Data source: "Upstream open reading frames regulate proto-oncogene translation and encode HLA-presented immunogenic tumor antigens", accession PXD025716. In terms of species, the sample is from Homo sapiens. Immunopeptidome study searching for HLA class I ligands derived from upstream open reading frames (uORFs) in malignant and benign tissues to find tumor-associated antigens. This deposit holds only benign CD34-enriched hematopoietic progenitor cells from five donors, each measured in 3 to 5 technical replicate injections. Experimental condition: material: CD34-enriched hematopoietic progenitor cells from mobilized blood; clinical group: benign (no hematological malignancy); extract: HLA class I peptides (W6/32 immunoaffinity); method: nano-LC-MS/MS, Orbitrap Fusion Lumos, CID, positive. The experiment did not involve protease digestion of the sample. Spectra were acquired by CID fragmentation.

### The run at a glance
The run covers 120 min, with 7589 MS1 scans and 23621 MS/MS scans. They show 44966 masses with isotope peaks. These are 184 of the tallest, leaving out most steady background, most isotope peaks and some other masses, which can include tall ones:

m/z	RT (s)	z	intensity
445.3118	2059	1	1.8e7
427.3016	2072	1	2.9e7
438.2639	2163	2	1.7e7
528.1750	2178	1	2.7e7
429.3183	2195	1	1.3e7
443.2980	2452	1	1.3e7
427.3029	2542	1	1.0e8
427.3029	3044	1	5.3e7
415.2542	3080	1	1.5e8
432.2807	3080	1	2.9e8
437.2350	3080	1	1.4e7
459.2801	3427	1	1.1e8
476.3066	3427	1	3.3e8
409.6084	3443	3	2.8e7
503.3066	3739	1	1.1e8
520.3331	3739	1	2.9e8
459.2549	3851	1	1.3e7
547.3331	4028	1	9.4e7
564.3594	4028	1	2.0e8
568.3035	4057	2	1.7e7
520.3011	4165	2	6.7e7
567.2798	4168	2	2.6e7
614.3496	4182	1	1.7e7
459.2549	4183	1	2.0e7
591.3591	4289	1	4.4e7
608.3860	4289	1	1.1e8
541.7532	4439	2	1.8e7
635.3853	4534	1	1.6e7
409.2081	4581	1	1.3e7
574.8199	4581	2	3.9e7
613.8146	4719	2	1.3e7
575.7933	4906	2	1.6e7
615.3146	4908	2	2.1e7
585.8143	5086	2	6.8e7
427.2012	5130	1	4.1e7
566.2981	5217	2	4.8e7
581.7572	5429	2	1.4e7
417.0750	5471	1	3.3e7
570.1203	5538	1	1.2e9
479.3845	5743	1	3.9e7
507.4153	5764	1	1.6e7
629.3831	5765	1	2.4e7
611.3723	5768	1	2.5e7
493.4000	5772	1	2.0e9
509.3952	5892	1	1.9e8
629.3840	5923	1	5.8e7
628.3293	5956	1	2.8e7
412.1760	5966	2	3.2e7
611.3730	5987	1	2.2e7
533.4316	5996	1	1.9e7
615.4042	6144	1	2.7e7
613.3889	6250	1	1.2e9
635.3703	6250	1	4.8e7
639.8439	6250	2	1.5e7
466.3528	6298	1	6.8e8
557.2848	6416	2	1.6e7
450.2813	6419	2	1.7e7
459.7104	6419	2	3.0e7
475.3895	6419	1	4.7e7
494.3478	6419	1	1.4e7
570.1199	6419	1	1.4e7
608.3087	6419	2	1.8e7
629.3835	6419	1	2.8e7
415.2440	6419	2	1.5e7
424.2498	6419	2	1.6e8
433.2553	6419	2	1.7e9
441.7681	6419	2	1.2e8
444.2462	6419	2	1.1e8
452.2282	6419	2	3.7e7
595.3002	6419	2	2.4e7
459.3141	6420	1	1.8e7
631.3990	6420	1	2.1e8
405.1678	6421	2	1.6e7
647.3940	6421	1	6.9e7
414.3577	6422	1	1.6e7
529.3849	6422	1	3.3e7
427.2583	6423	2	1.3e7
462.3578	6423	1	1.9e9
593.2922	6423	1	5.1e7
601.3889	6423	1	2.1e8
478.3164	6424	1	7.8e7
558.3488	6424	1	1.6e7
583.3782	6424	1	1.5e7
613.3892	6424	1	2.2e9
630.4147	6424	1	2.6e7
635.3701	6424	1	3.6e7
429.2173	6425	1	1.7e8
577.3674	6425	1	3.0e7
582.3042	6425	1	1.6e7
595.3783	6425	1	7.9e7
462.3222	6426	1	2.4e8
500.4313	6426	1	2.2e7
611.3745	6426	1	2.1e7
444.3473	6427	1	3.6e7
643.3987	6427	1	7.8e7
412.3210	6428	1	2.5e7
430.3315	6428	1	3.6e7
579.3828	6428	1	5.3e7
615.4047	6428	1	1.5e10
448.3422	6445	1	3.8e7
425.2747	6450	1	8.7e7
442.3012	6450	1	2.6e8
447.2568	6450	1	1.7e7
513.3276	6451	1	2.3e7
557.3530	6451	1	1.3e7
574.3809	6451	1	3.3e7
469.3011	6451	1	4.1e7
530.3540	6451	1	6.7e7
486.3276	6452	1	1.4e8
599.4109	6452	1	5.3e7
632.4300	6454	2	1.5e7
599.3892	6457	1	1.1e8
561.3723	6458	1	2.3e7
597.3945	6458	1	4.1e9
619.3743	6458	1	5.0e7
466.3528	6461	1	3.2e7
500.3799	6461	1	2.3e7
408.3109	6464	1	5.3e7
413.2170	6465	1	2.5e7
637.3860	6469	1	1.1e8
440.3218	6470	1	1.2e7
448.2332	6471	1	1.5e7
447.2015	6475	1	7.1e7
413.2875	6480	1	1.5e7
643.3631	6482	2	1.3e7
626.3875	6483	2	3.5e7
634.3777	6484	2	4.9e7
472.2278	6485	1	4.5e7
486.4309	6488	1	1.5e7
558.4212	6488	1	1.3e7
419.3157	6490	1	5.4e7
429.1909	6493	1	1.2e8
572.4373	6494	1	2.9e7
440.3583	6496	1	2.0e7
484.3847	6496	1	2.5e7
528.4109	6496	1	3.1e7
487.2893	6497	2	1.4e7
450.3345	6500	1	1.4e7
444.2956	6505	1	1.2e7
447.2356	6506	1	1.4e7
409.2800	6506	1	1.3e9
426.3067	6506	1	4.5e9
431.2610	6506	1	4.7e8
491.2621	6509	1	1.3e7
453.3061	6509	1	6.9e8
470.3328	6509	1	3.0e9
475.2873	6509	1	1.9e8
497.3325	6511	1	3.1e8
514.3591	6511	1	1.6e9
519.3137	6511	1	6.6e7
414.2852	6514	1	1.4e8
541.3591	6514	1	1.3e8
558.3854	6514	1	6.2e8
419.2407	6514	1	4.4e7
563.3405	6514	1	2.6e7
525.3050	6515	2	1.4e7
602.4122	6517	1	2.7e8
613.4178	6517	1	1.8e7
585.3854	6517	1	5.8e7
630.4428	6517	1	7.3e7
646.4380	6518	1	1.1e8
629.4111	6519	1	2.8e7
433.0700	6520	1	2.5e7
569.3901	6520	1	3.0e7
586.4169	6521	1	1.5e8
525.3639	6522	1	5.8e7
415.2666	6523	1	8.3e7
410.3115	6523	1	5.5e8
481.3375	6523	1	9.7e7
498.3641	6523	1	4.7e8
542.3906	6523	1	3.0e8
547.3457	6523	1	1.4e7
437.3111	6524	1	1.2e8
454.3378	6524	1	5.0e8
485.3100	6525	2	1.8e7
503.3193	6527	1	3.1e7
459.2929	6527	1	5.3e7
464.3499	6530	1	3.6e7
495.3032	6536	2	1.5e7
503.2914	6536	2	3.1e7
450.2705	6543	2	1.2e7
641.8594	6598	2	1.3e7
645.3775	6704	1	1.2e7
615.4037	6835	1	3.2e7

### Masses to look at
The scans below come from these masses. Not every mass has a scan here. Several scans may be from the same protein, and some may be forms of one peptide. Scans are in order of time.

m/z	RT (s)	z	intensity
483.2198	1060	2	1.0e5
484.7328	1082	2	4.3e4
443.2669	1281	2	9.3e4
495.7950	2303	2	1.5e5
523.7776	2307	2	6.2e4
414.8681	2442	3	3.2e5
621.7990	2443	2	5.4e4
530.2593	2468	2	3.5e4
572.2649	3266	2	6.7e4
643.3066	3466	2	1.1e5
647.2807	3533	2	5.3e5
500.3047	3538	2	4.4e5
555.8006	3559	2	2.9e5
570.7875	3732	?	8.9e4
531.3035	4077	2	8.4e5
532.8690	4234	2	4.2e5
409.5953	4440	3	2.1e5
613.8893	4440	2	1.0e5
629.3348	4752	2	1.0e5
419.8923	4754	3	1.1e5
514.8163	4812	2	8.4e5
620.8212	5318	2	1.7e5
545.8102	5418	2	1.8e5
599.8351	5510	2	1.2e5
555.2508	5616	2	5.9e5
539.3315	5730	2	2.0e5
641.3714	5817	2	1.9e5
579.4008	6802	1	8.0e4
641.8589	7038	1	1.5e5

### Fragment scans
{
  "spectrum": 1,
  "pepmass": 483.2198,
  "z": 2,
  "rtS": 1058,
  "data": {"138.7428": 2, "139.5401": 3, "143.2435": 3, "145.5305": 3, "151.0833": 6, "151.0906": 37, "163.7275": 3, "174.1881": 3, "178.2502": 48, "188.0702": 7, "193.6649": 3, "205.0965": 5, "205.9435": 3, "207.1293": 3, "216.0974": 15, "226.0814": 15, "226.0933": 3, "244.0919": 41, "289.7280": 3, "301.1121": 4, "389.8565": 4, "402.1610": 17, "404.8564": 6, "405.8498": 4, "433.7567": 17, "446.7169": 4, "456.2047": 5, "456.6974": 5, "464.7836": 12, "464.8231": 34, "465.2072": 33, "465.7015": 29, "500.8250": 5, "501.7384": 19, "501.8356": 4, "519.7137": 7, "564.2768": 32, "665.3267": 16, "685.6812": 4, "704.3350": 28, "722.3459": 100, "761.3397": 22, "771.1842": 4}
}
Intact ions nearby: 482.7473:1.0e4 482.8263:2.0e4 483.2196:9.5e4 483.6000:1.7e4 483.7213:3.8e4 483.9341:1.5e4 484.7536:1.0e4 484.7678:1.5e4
Ions assigned: 205.0965 y1, 564.2768 y5, 665.3267 y6, 722.3459 y7, 244.0919 b2, 301.1121 b3, 402.1610 b4, 761.3397 b8, 704.3350 y7-H2O, 226.0814 b2-H2O, 216.0974 a2
Candidate peptides:
1. NEGTGKSSW | confident
From: Forkhead box protein O1 (FOXO1, Q12778) (or a close relative)

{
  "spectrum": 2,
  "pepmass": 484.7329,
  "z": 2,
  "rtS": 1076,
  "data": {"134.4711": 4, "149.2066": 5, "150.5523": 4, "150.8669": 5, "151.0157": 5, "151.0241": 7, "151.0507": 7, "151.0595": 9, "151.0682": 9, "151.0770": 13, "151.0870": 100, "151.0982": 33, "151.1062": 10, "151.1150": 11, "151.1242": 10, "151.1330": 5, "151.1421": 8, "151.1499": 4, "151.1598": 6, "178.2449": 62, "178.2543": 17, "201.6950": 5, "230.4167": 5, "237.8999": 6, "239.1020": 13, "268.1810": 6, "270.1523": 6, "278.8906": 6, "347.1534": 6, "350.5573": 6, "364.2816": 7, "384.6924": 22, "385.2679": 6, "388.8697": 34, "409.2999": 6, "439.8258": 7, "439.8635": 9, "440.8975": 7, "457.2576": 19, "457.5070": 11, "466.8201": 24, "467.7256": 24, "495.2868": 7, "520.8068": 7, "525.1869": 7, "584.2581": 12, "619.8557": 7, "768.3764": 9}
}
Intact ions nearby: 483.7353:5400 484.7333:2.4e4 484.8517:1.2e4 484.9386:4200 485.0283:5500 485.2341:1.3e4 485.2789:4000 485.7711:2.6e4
Ions assigned: 239.1020 y2, 584.2581 y5, 768.3764 y7, 384.6924 y7^2
Candidate peptides:
1. AEALHAHGY | probable
From: Zinc finger SWIM domain-containing protein 8 (ZSWIM8, A7E2V4)

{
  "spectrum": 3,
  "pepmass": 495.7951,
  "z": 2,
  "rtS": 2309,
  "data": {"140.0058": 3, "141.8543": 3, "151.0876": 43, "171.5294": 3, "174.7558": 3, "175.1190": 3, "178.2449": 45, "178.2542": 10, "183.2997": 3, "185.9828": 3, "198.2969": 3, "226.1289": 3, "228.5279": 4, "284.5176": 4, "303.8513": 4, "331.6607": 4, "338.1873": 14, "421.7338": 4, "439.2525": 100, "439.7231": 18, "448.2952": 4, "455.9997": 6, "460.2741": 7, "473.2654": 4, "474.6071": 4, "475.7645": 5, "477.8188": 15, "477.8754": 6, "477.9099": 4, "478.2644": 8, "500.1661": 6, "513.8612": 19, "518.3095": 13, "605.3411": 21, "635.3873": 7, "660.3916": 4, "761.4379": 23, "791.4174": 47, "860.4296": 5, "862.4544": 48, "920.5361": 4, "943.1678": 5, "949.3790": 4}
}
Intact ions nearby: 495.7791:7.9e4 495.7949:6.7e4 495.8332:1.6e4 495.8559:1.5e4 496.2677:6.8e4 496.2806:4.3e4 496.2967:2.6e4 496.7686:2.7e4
Ions assigned: no assignments
Candidate peptides: unknown

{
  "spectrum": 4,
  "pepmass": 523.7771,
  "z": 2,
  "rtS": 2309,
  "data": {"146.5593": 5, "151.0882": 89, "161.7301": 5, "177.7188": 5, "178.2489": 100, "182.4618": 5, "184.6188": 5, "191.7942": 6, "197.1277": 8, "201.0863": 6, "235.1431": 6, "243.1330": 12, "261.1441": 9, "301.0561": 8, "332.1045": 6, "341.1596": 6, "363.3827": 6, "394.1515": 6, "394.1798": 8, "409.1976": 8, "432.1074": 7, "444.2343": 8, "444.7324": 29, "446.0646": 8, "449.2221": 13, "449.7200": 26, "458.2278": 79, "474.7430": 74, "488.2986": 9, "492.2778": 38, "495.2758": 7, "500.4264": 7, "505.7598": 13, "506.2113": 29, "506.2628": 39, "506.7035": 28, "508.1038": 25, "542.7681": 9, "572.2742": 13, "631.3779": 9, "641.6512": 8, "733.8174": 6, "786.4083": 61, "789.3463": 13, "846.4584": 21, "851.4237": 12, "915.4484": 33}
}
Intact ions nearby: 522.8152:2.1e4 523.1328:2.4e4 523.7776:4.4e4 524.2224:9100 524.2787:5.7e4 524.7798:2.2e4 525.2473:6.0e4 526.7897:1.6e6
Ions assigned: 261.1441 y2, 631.3779 y5, 846.4584 y7, 201.0863 b2, 572.2742 b5, 786.4083 b7, 915.4484 b8, 458.2278 b8^2, 243.1330 y2-H2O, 449.2221 b8-H2O^2, 449.7200 b8-NH3^2
Candidate peptides:
1. AENTRTLEL | confident
From: Zinc finger and BTB domain-containing protein 44 (ZBTB44, Q8NCP5)

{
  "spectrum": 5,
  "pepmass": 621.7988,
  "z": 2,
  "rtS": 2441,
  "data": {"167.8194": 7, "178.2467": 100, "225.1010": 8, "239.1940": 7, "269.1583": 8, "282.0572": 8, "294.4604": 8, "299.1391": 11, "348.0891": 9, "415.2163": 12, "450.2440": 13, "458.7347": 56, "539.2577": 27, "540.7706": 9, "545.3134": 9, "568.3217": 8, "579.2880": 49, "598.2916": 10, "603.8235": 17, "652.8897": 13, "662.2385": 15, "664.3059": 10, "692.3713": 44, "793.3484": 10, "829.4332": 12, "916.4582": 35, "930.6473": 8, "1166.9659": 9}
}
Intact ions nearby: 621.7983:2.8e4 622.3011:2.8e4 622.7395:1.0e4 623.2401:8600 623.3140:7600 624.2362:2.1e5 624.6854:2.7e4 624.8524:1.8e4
Ions assigned: 450.2440 y4, 579.2880 y5, 692.3713 y6, 829.4332 y7, 415.2163 y7^2, 916.4582 y8, 458.7347 y8^2, 664.3059 b5, 793.3484 b6, 539.2577 b9^2, 299.1391 a2
Candidate peptides:
1. YYSHLEGARF | confident
From: Nucleolar pre-ribosomal-associated protein 1 (URB1, O60287)

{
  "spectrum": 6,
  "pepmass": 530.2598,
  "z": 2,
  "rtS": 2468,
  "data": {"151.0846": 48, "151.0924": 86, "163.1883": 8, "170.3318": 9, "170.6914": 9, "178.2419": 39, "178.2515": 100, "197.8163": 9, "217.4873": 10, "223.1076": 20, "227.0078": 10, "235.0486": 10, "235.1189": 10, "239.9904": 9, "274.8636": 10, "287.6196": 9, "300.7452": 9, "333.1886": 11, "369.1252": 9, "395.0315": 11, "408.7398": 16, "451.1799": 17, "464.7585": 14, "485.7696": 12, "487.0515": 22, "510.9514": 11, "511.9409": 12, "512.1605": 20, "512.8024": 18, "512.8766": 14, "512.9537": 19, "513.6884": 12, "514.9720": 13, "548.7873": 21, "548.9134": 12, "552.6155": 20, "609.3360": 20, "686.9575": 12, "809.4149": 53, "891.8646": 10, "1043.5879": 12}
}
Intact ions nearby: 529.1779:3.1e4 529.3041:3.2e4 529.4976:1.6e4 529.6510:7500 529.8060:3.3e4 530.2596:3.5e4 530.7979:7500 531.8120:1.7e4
Ions assigned: 333.1886 y3, 609.3360 y5, 809.4149 y7, 451.1799 b4, 223.1076 a2
Candidate peptides:
1. SYAEYIASR | probable
From: AMMECR1-like protein (AMMECR1L, Q6DCA0)

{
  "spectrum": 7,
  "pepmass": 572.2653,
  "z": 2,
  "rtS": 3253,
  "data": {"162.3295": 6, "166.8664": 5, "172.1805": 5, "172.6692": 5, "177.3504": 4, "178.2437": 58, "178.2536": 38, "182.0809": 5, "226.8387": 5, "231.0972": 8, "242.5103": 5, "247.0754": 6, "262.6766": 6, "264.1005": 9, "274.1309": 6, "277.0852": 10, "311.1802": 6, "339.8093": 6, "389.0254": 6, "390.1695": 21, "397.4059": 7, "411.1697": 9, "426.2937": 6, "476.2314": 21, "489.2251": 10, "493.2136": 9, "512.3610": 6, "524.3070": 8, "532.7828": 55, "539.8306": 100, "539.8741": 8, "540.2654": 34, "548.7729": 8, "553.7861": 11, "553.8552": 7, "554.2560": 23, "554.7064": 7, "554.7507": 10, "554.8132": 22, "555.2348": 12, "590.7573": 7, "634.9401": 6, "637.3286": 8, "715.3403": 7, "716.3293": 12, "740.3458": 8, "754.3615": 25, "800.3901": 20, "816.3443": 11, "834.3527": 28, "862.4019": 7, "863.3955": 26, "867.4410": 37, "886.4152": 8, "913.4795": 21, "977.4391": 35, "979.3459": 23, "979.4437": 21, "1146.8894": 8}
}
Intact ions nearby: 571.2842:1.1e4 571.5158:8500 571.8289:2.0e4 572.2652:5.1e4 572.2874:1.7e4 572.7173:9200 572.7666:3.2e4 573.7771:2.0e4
Ions assigned: 182.0809 y1, 524.3070 y4, 754.3615 y6, 867.4410 y7, 277.0852 b2, 390.1695 b3, 834.3527 b7, 816.3443 b7-H2O, 540.2654 prec-CH4SO^2
Candidate peptides:
1. M[Oxidation]ELDDTLKY | confident
From: Serine/threonine-protein phosphatase 2A catalytic subunit alpha isoform (PPP2CA, P67775) (or a close relative)

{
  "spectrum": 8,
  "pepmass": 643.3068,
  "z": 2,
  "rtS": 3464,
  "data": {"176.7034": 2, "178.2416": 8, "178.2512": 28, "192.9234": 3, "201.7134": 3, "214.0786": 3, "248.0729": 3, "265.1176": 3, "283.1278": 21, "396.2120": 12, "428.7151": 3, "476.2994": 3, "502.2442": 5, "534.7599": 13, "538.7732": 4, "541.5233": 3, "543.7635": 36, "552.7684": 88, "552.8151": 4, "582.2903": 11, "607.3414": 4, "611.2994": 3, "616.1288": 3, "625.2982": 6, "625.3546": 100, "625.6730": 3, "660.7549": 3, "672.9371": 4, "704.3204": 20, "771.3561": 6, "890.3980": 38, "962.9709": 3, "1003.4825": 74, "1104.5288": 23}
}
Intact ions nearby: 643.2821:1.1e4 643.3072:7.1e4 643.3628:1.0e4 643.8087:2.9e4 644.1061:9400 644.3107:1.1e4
Ions assigned: 283.1278 y2, 396.2120 y3, 582.2903 y4, 704.3204 b6, 890.3980 b7, 1003.4825 b8, 502.2442 b8^2, 1104.5288 b9, 552.7684 b9^2, 265.1176 y2-H2O, 543.7635 b9-H2O^2
Candidate peptides:
1. RETESTWLTY | probable
From: Brain and acute leukemia cytoplasmic protein (BAALC, Q8WXS3)

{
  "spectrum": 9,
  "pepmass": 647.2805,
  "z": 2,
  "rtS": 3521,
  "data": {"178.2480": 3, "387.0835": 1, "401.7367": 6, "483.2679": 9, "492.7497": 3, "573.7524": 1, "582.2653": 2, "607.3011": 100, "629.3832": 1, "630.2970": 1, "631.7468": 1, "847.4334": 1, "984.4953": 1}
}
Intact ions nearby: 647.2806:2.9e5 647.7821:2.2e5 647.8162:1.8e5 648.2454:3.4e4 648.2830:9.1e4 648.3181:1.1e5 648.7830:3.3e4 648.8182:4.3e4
Ions assigned: no assignments
Candidate peptides: no reliable match

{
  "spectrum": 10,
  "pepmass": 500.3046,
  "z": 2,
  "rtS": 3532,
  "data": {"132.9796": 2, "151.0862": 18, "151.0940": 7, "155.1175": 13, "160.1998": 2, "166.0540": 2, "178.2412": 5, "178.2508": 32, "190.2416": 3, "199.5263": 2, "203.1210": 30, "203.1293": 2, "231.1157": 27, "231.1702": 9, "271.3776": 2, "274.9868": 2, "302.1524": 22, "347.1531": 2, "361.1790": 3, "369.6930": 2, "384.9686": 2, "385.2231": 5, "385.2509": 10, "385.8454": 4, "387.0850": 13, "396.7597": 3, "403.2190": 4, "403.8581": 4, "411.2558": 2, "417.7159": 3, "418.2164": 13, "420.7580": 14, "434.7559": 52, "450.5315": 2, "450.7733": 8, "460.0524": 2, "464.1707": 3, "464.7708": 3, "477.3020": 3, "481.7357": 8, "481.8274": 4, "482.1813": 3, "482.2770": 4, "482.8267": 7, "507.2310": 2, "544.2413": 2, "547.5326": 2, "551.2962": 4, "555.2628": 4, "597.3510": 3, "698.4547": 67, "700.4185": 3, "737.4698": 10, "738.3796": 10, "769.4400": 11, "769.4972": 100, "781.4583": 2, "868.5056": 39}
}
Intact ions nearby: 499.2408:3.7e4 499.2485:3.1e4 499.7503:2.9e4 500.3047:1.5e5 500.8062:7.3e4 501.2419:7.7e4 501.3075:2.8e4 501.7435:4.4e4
Ions assigned: 231.1702 y2, 769.4972 y7, 385.2509 y7^2, 231.1157 b2, 597.3510 b5, 769.4400 b7, 385.2231 b7^2, 868.5056 b8, 434.7559 b8^2, 203.1210 a2
Candidate peptides:
1. MVPRLTAVL | possible
From: Pecanex-like protein 4 (PCNX4, Q63HM2), if the peptide is right

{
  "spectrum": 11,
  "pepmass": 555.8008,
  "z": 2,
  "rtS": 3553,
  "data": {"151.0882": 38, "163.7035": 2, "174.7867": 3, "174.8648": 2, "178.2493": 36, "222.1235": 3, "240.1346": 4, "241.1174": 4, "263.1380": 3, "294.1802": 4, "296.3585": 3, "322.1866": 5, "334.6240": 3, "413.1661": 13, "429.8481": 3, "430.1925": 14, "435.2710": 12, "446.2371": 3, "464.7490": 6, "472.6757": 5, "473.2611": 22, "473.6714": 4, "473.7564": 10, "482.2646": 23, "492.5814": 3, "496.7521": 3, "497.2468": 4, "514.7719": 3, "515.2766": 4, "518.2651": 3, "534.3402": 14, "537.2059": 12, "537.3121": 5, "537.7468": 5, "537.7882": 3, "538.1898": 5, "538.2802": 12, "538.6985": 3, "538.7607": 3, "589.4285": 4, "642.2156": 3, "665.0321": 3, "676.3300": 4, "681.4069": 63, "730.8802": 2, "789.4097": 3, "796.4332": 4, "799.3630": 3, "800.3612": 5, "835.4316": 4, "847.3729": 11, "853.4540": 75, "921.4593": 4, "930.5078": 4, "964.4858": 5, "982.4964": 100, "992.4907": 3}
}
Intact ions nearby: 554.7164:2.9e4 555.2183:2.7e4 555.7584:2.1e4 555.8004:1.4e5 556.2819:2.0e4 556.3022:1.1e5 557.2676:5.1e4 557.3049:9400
Ions assigned: 322.1866 y2, 435.2710 y3, 534.3402 y4, 681.4069 y5, 796.4332 y6, 853.4540 y7, 982.4964 y8, 430.1925 b4, 676.3300 b6, 789.4097 b7, 473.2611 b8^2, 964.4858 y8-H2O, 240.1346 b2-H2O, 241.1174 b2-NH3, 413.1661 b4-NH3, 464.7490 b8-NH3^2
Candidate peptides:
1. KEGDFVLRF | confident
From: Calpain-1 catalytic subunit (CAPN1, P07384)

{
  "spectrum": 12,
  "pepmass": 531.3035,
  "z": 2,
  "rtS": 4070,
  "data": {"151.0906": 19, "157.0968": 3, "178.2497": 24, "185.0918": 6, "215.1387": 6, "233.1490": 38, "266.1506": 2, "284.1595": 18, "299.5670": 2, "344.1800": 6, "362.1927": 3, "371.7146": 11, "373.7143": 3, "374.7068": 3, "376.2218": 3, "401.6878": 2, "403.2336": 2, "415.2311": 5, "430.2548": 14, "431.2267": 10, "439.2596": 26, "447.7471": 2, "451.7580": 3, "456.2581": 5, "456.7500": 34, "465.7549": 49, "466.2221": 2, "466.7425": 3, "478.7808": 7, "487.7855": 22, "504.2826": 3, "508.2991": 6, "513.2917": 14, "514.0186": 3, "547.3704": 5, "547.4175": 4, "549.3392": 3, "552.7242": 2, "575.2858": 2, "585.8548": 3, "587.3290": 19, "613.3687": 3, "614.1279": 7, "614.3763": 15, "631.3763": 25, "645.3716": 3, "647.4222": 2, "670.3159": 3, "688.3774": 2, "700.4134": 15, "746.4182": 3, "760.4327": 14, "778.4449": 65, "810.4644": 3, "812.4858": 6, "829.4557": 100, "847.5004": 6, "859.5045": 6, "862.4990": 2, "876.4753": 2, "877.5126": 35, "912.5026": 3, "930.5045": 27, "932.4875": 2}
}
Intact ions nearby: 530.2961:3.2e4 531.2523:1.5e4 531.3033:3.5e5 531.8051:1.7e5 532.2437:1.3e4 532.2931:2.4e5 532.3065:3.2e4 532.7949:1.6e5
Ions assigned: 233.1490 y2, 362.1927 y3, 631.3763 y5, 778.4449 y6, 877.5126 y7, 439.2596 y7^2, 487.7855 y8^2, 185.0918 b2, 284.1595 b3, 431.2267 b4, 587.3290 b5, 700.4134 b6, 829.4557 b7, 415.2311 b7^2, 930.5045 b8, 465.7549 b8^2, 215.1387 y2-H2O, 344.1800 y3-H2O, 613.3687 y5-H2O, 760.4327 y6-H2O, 859.5045 y7-H2O, 430.2548 y7-H2O^2, 478.7808 y8-H2O^2, 266.1506 b3-H2O, 456.7500 b8-H2O^2, 157.0968 a2, 403.2336 a4
Candidate peptides:
1. SPVFRLETL | confident
From: Transient receptor potential cation channel subfamily V member 2 (TRPV2, Q9Y5S1)

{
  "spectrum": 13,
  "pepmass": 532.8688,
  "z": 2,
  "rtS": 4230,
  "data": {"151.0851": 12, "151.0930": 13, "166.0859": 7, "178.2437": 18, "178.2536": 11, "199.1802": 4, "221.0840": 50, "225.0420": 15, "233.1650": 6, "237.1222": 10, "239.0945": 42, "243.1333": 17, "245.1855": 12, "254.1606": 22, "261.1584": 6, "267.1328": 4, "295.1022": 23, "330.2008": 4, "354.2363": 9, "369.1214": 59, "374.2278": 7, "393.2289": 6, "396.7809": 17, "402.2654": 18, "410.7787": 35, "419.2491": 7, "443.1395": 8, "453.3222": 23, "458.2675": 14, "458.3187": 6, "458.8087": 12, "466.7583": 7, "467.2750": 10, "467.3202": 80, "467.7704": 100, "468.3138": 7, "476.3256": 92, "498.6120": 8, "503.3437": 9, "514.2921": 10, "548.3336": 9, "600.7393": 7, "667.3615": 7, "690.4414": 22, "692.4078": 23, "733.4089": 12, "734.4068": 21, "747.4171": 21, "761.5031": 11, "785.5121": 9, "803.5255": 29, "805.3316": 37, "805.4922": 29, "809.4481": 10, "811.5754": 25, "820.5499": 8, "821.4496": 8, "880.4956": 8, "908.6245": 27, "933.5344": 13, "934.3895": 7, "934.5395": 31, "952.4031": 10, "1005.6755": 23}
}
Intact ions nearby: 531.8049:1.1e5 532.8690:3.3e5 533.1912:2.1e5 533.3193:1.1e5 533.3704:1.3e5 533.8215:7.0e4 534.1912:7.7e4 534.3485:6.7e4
Ions assigned: 245.1855 y2, 811.5754 y7, 254.1606 b2, 354.2363 b6^2, 820.5499 b7, 410.7787 b7^2, 467.3202 b8^2, 690.4414 b6-NH3, 803.5255 b7-NH3, 402.2654 b7-NH3^2, 458.3187 b8-H2O^2, 458.8087 b8-NH3^2
Candidate peptides:
1. PRALRLLLL | possible

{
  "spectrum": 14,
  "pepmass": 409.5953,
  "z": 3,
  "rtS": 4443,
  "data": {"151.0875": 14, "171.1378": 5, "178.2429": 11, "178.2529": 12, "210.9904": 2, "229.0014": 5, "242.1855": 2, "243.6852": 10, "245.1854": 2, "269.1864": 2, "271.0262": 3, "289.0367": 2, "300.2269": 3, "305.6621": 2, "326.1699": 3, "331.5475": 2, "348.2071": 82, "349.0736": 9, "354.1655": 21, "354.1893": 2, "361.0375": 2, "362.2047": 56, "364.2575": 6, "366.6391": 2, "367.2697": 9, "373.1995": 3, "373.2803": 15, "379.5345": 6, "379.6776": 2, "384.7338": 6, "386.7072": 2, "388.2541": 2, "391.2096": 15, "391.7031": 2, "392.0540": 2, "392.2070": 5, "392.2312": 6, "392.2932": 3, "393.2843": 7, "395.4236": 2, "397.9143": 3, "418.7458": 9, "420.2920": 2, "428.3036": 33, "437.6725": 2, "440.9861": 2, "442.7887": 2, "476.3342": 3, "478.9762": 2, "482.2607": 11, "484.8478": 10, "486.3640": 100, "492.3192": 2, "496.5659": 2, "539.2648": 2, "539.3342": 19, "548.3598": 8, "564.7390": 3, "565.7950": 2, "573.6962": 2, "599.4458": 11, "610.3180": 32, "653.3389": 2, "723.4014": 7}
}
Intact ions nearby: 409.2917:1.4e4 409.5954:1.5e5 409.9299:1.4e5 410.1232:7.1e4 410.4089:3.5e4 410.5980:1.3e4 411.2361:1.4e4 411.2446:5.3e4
Ions assigned: 245.1854 y2, 373.2803 y3, 486.3640 y4, 243.6852 y4^2, 599.4458 y5, 300.2269 y5^2, 364.2575 y6^2, 428.3036 y7^2, 484.8478 y8^2, 476.3342 y8-NH3^2, 354.1655 b3-H2O, 482.2607 b4-H2O, 610.3180 b5-H2O, 305.6621 b5-H2O^2, 723.4014 b6-H2O, 362.2047 b6-H2O^2, 418.7458 b7-H2O^2, 539.3342 b9-H2O^2, 242.1855 int. LK
Candidate peptides:
1. EELKQIIKLL | confident
From: ATP-dependent RNA helicase DDX18 (DDX18, Q9NVP1)

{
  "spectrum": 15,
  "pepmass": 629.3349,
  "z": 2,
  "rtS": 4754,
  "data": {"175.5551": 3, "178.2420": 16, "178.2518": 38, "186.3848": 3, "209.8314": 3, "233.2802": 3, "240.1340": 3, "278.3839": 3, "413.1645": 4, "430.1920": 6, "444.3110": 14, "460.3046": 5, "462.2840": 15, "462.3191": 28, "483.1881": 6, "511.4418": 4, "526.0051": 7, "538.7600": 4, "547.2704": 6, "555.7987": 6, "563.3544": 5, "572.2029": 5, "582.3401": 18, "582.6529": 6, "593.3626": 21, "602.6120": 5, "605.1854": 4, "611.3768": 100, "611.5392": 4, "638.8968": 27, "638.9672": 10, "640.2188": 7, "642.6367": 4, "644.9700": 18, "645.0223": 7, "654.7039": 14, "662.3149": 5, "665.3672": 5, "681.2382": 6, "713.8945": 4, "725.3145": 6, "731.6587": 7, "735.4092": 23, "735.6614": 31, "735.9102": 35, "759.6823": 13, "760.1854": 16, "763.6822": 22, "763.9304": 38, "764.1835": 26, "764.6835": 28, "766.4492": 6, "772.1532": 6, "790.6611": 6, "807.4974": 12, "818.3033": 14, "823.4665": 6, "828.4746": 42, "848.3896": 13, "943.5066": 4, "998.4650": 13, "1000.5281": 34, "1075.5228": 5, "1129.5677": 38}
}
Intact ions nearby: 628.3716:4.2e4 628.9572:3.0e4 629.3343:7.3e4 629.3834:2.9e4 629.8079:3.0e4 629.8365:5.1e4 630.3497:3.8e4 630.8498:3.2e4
Against scan 11, the neutral mass is about 147.07 Da heavier. Shared peaks include that scan's b4. Moved by the same mass: scan 11's y3 to 582.3401 (y4 here), y5 to 828.4746 (y6 here), y6 to 943.5066 (y7 here), y7 to 1000.5281 (y8 here), y8 to 1129.5677 (y9 here).
Ions assigned: 582.3401 y4, 828.4746 y6, 943.5066 y7, 1000.5281 y8, 1129.5677 y9, 430.1920 b4, 240.1340 b2-H2O, 413.1645 b4-NH3
Candidate peptides:
1. KEGDFVLRFF | confident
From: Calpain-1 catalytic subunit (CAPN1, P07384)

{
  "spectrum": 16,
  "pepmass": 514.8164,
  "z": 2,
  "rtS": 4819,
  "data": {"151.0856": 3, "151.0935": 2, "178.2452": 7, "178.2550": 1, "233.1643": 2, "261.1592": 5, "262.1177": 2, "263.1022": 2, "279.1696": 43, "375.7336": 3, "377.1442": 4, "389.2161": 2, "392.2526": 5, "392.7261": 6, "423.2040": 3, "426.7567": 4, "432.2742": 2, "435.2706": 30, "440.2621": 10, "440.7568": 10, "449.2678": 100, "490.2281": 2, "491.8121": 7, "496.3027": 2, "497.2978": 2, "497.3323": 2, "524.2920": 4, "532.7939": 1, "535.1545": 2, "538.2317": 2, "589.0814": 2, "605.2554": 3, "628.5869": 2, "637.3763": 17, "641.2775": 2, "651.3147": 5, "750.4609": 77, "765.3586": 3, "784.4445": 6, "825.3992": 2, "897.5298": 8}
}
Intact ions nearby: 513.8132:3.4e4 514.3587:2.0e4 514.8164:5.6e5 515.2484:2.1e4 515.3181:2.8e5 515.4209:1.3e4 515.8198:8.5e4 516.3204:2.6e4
Ions assigned: 279.1696 y2, 392.2526 y3, 524.2920 b5, 637.3763 b6, 750.4609 b7, 375.7336 b7^2, 897.5298 b8, 449.2678 b8^2, 261.1592 y2-H2O, 440.2621 b8-H2O^2, 440.7568 b8-NH3^2
Candidate peptides:
1. GPRNVLLFL | probable
2. NVGRPLLLF | unlikely
More than one sequence is compatible with the scan.
From: V-type proton ATPase subunit S1 (ATP6AP1, Q15904)

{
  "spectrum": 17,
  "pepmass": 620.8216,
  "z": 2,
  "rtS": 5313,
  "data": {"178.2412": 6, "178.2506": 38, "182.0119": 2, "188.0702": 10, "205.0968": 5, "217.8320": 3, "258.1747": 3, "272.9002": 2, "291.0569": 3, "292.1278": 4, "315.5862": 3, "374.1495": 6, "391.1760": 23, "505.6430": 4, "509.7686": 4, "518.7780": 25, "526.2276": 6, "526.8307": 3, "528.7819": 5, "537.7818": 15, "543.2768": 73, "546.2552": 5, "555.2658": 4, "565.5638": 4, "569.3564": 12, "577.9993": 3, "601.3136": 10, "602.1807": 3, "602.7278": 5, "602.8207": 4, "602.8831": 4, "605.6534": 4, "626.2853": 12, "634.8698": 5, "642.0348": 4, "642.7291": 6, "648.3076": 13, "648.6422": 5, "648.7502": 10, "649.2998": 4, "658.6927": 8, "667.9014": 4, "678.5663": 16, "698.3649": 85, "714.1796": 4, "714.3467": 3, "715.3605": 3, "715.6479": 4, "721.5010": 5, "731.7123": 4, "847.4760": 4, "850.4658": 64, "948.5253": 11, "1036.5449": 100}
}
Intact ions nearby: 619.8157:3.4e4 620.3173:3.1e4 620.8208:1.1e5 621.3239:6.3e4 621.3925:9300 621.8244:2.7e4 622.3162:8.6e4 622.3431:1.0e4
Ions assigned: 205.0968 y1, 391.1760 y2, 601.3136 y4, 698.3649 y5, 543.2768 b5, 850.4658 b8, 1036.5449 b9, 518.7780 b9^2, 509.7686 b9-H2O^2
Candidate peptides:
1. KEGDLPPLWW | probable
From: NADH dehydrogenase [ubiquinone] 1 beta subcomplex subunit 9 (NDUFB9, Q9Y6M9)

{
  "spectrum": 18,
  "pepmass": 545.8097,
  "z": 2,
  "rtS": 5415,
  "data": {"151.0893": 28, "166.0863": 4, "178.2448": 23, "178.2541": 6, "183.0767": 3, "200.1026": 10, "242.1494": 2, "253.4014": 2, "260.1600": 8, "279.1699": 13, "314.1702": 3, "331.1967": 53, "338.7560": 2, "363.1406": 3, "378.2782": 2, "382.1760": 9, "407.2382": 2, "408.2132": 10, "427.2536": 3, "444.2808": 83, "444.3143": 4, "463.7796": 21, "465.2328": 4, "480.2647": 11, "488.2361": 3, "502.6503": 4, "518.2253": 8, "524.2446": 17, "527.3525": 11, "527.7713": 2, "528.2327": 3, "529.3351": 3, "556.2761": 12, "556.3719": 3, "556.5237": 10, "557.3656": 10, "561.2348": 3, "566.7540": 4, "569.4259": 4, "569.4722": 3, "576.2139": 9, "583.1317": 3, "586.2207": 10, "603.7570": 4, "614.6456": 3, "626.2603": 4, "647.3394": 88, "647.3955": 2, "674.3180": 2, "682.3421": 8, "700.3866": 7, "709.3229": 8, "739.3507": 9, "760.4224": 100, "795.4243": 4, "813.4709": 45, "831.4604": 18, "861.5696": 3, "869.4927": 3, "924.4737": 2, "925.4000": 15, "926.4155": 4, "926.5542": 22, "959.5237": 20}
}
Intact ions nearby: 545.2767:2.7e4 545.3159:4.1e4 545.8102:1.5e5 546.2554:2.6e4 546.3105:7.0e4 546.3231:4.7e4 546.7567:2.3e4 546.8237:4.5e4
Ions assigned: 260.1600 y2, 331.1967 y3, 444.2808 y4, 557.3656 y5, 647.3394 b5, 760.4224 b6, 831.4604 b7, 959.5237 b8, 242.1494 y2-H2O, 314.1702 y3-NH3, 427.2536 y4-NH3, 200.1026 int. AQ
Candidate peptides:
1. LYQEILAQL | confident
From: Nucleolar pre-ribosomal-associated protein 1 (URB1, O60287)

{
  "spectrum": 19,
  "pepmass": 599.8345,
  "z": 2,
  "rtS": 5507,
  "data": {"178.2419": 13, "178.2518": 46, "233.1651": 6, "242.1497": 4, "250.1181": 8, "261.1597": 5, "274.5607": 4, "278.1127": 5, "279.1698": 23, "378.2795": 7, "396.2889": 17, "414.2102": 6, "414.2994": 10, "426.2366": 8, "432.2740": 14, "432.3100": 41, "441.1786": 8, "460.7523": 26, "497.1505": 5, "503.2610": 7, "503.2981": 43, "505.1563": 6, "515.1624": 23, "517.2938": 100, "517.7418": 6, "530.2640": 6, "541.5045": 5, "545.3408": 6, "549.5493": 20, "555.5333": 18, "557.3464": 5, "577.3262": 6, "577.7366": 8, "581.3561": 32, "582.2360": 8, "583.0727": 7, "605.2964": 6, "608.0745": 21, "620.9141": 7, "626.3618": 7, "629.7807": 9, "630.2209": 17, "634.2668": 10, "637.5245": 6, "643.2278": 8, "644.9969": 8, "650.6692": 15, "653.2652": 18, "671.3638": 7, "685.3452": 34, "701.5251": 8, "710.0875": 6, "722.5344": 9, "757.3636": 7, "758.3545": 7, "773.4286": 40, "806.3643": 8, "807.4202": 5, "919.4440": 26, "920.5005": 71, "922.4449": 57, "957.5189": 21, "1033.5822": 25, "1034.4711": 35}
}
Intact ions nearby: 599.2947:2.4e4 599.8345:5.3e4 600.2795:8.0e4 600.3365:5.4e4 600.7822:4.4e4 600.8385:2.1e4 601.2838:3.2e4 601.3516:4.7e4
Ions assigned: 279.1698 y2, 426.2366 y3, 957.5189 y7, 242.1497 b2, 626.3618 b5, 773.4286 b6, 920.5005 b7, 460.7523 b7^2, 1033.5822 b8, 517.2938 b8^2, 261.1597 y2-H2O, 414.2102 int. QER
Candidate peptides:
1. IQERVFFLF | confident
From: Phosphatidylinositol 3,4,5-trisphosphate-dependent Rac exchanger 2 protein (PREX2, Q70Z35)
Looks chimeric with: NYPHFFLDF/2 at m/z 600.28, with 278.1127 b2, 806.3643 b6, 919.4440 b7, 922.4449 y7, 1034.4711 b8

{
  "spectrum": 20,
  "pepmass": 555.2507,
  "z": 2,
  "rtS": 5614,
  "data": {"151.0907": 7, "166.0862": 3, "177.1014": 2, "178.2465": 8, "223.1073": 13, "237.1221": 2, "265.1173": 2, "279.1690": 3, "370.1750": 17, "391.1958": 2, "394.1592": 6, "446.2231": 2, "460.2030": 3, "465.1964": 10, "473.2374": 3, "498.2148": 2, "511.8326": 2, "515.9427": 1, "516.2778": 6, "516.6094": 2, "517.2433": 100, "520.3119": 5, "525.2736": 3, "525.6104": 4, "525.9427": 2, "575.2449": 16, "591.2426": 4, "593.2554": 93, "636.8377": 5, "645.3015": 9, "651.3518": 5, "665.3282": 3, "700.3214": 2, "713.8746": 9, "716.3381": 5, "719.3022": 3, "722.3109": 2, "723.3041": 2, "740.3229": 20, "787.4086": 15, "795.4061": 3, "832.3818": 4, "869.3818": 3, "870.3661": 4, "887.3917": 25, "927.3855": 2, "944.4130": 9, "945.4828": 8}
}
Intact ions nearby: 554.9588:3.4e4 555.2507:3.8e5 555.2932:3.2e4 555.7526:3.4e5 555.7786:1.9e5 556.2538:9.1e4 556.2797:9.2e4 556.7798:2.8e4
Ions assigned: 166.0862 y1, 223.1073 y2, 370.1750 y3, 517.2433 y4, 645.3015 y5, 716.3381 y6, 265.1173 b2, 394.1592 b3, 465.1964 b4, 593.2554 b5, 740.3229 b6, 887.3917 b7, 944.4130 b8, 575.2449 b5-H2O, 722.3109 b6-H2O, 869.3818 b7-H2O, 870.3661 b7-NH3, 927.3855 b8-NH3, 237.1221 a2
Candidate peptides:
1. TYEAQFFGF | confident
From: Protein MIS12 homolog (MIS12, Q9H081)
Looks chimeric with: SEVGSMGALLF/2 at m/z 555.78, with 279.1690 y2, 460.2030 b5, 520.3119 y5, 591.2426 b6, 651.3518 y6, 719.3022 b8, 795.4061 y8, 832.3818 b9

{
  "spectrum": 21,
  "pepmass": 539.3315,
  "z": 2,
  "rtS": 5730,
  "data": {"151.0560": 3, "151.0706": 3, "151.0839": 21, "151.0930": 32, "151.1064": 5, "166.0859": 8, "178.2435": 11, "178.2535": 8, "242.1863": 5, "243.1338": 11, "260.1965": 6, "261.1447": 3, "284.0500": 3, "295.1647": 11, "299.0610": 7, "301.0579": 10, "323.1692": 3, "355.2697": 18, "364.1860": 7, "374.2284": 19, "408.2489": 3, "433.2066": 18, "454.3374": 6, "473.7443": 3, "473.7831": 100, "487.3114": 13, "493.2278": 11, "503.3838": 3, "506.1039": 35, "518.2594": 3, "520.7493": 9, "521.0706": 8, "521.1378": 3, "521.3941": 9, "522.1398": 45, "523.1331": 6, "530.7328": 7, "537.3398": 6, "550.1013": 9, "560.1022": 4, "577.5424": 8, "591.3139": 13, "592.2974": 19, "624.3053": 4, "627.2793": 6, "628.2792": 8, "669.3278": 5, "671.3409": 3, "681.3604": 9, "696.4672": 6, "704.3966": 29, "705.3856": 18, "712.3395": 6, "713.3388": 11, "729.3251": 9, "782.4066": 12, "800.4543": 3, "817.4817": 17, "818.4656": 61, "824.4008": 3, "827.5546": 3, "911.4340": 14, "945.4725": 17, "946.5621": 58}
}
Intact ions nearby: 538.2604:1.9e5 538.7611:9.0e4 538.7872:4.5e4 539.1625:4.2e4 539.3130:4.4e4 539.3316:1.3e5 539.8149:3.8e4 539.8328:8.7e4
Ions assigned: 260.1965 y2, 827.5546 y7, 364.1860 b3, 493.2278 b4, 592.2974 b5, 705.3856 b6, 818.4656 b7, 946.5621 b8, 473.7831 b8^2, 242.1863 y2-H2O, 355.2697 y3-H2O, 696.4672 y6-H2O, 800.4543 b7-H2O, 454.3374 int. VLLK
Candidate peptides:
1. SYLEVLLKL | confident
From: Protein disulfide-isomerase A6 (PDIA6, Q15084)
Looks chimeric with: IYGSTFLYL/2 at m/z 538.79, with 295.1647 y2, 408.2489 y3, 669.3278 b6, 782.4066 b7, 945.4725 b8

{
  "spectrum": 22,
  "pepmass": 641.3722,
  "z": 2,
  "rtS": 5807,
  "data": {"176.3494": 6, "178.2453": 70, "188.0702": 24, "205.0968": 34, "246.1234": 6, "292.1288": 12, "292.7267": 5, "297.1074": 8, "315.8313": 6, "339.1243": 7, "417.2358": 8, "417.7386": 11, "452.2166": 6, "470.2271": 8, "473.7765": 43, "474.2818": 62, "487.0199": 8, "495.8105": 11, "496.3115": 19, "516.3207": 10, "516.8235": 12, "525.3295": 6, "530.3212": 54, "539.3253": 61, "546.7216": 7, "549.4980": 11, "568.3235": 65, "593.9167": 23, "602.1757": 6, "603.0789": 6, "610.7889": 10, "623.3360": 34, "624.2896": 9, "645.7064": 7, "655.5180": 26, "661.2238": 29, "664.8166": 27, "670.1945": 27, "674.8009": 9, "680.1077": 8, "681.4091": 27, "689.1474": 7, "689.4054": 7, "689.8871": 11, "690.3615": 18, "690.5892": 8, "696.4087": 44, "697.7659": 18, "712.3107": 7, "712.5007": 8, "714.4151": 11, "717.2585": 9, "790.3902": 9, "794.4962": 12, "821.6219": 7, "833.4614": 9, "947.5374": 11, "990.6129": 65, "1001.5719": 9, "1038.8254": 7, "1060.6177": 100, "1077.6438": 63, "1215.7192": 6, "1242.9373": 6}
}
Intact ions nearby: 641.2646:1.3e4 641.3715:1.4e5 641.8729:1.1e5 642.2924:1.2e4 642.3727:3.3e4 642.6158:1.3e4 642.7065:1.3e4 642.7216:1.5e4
Ions assigned: 205.0968 y1, 568.3235 y4, 681.4091 y5, 794.4962 y6, 990.6129 y8, 495.8105 y8^2, 292.1288 b2, 714.4151 b6, 1077.6438 b9, 539.3253 b9^2, 696.4087 b6-H2O, 833.4614 b7-H2O, 417.2358 b7-H2O^2, 947.5374 b8-NH3, 473.7765 b8-H2O^2, 1060.6177 b9-NH3, 530.3212 b9-H2O^2
Candidate peptides:
1. QYPVIIHLIW | confident
From: Very long chain fatty acid elongase 1 (ELOVL1, Q9BW60)

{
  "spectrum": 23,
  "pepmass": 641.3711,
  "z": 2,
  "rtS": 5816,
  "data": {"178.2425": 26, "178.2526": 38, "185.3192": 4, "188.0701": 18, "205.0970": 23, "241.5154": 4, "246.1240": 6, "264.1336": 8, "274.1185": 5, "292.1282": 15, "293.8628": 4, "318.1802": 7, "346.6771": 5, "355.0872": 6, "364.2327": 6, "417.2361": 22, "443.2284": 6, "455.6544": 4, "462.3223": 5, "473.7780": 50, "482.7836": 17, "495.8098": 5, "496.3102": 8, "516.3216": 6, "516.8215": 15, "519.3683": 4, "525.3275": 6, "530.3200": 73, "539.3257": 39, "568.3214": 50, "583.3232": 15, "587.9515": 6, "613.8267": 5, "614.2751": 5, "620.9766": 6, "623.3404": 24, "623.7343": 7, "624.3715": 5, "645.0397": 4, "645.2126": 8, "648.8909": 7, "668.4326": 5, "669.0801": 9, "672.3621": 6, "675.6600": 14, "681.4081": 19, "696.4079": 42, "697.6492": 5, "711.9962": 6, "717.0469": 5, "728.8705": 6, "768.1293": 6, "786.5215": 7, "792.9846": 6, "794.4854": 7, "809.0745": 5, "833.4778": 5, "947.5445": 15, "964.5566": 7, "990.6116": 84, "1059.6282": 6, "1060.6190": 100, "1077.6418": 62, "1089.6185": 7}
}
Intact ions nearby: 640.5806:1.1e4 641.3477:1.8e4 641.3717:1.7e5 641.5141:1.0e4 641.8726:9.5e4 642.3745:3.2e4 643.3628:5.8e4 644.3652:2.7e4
The same precursor as scan 22 and at about the same time. Shared peaks include that scan's b9, b9^2, y1, y4, y5, y6, y8 and y8^2.
Ions assigned: 205.0970 y1, 318.1802 y2, 568.3214 y4, 681.4081 y5, 794.4854 y6, 990.6116 y8, 495.8098 y8^2, 292.1282 b2, 964.5566 b8, 482.7836 b8^2, 1077.6418 b9, 539.3257 b9^2, 274.1185 b2-H2O, 583.3232 b5-H2O, 696.4079 b6-H2O, 417.2361 b7-H2O^2, 473.7780 b8-H2O^2, 1059.6282 b9-H2O, 1060.6190 b9-NH3, 530.3200 b9-H2O^2, 264.1336 a2, 364.2327 int. IIH
Candidate peptides:
1. QYPVIIHLIW | confident
From: Very long chain fatty acid elongase 1 (ELOVL1, Q9BW60)

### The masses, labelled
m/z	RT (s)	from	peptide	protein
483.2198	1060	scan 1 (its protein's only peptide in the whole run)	NEGTGKSSW	FOXO1 (or a close relative) (rests on one peptide)
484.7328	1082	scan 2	AEALHAHGY	ZSWIM8
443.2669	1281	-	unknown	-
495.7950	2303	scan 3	unknown	-
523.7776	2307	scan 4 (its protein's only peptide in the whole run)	AENTRTLEL	ZBTB44 (rests on one peptide)
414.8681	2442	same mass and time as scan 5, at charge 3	YYSHLEGARF	URB1
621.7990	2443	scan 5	YYSHLEGARF	URB1
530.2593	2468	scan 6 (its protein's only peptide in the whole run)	SYAEYIASR	AMMECR1L (rests on one peptide)
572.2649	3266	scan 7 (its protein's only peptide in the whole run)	M[Oxidation]ELDDTLKY	PPP2CA (or a close relative) (rests on one peptide)
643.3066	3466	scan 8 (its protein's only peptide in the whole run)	RETESTWLTY	BAALC (rests on one peptide)
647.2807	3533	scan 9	unknown	-
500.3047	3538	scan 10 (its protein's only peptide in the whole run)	MVPRLTAVL (uncertain)	PCNX4, if the peptide is right (rests on one peptide)
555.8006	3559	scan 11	KEGDFVLRF	CAPN1
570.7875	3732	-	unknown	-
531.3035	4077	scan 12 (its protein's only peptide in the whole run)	SPVFRLETL	TRPV2 (rests on one peptide)
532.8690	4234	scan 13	PRALRLLLL (uncertain)	-
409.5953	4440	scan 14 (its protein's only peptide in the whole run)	EELKQIIKLL	DDX18 (rests on one peptide)
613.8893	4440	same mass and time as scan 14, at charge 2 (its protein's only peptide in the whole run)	EELKQIIKLL	DDX18 (rests on one peptide)
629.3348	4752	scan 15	KEGDFVLRFF	CAPN1
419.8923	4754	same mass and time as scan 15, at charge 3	KEGDFVLRFF	CAPN1
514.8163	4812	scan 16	GPRNVLLFL	ATP6AP1
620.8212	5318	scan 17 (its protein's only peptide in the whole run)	KEGDLPPLWW	NDUFB9 (rests on one peptide)
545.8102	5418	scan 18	LYQEILAQL	URB1
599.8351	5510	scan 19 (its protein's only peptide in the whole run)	IQERVFFLF	PREX2 (rests on one peptide)
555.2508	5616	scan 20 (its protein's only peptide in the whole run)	TYEAQFFGF	MIS12 (rests on one peptide)
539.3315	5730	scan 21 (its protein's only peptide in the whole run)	SYLEVLLKL	PDIA6 (rests on one peptide)
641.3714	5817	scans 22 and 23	QYPVIIHLIW	ELOVL1
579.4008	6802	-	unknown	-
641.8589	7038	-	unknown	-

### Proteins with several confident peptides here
- Scans 5 and 18: 2 peptides of Nucleolar pre-ribosomal-associated protein 1 (URB1, O60287). These scans cover residues 1321-1329 and 1693-1702 of its 2271 residues.
- Scans 11 and 15: 2 peptides of Calpain-1 catalytic subunit (CAPN1, P07384). These scans cover residues 505-514 of its 714 residues.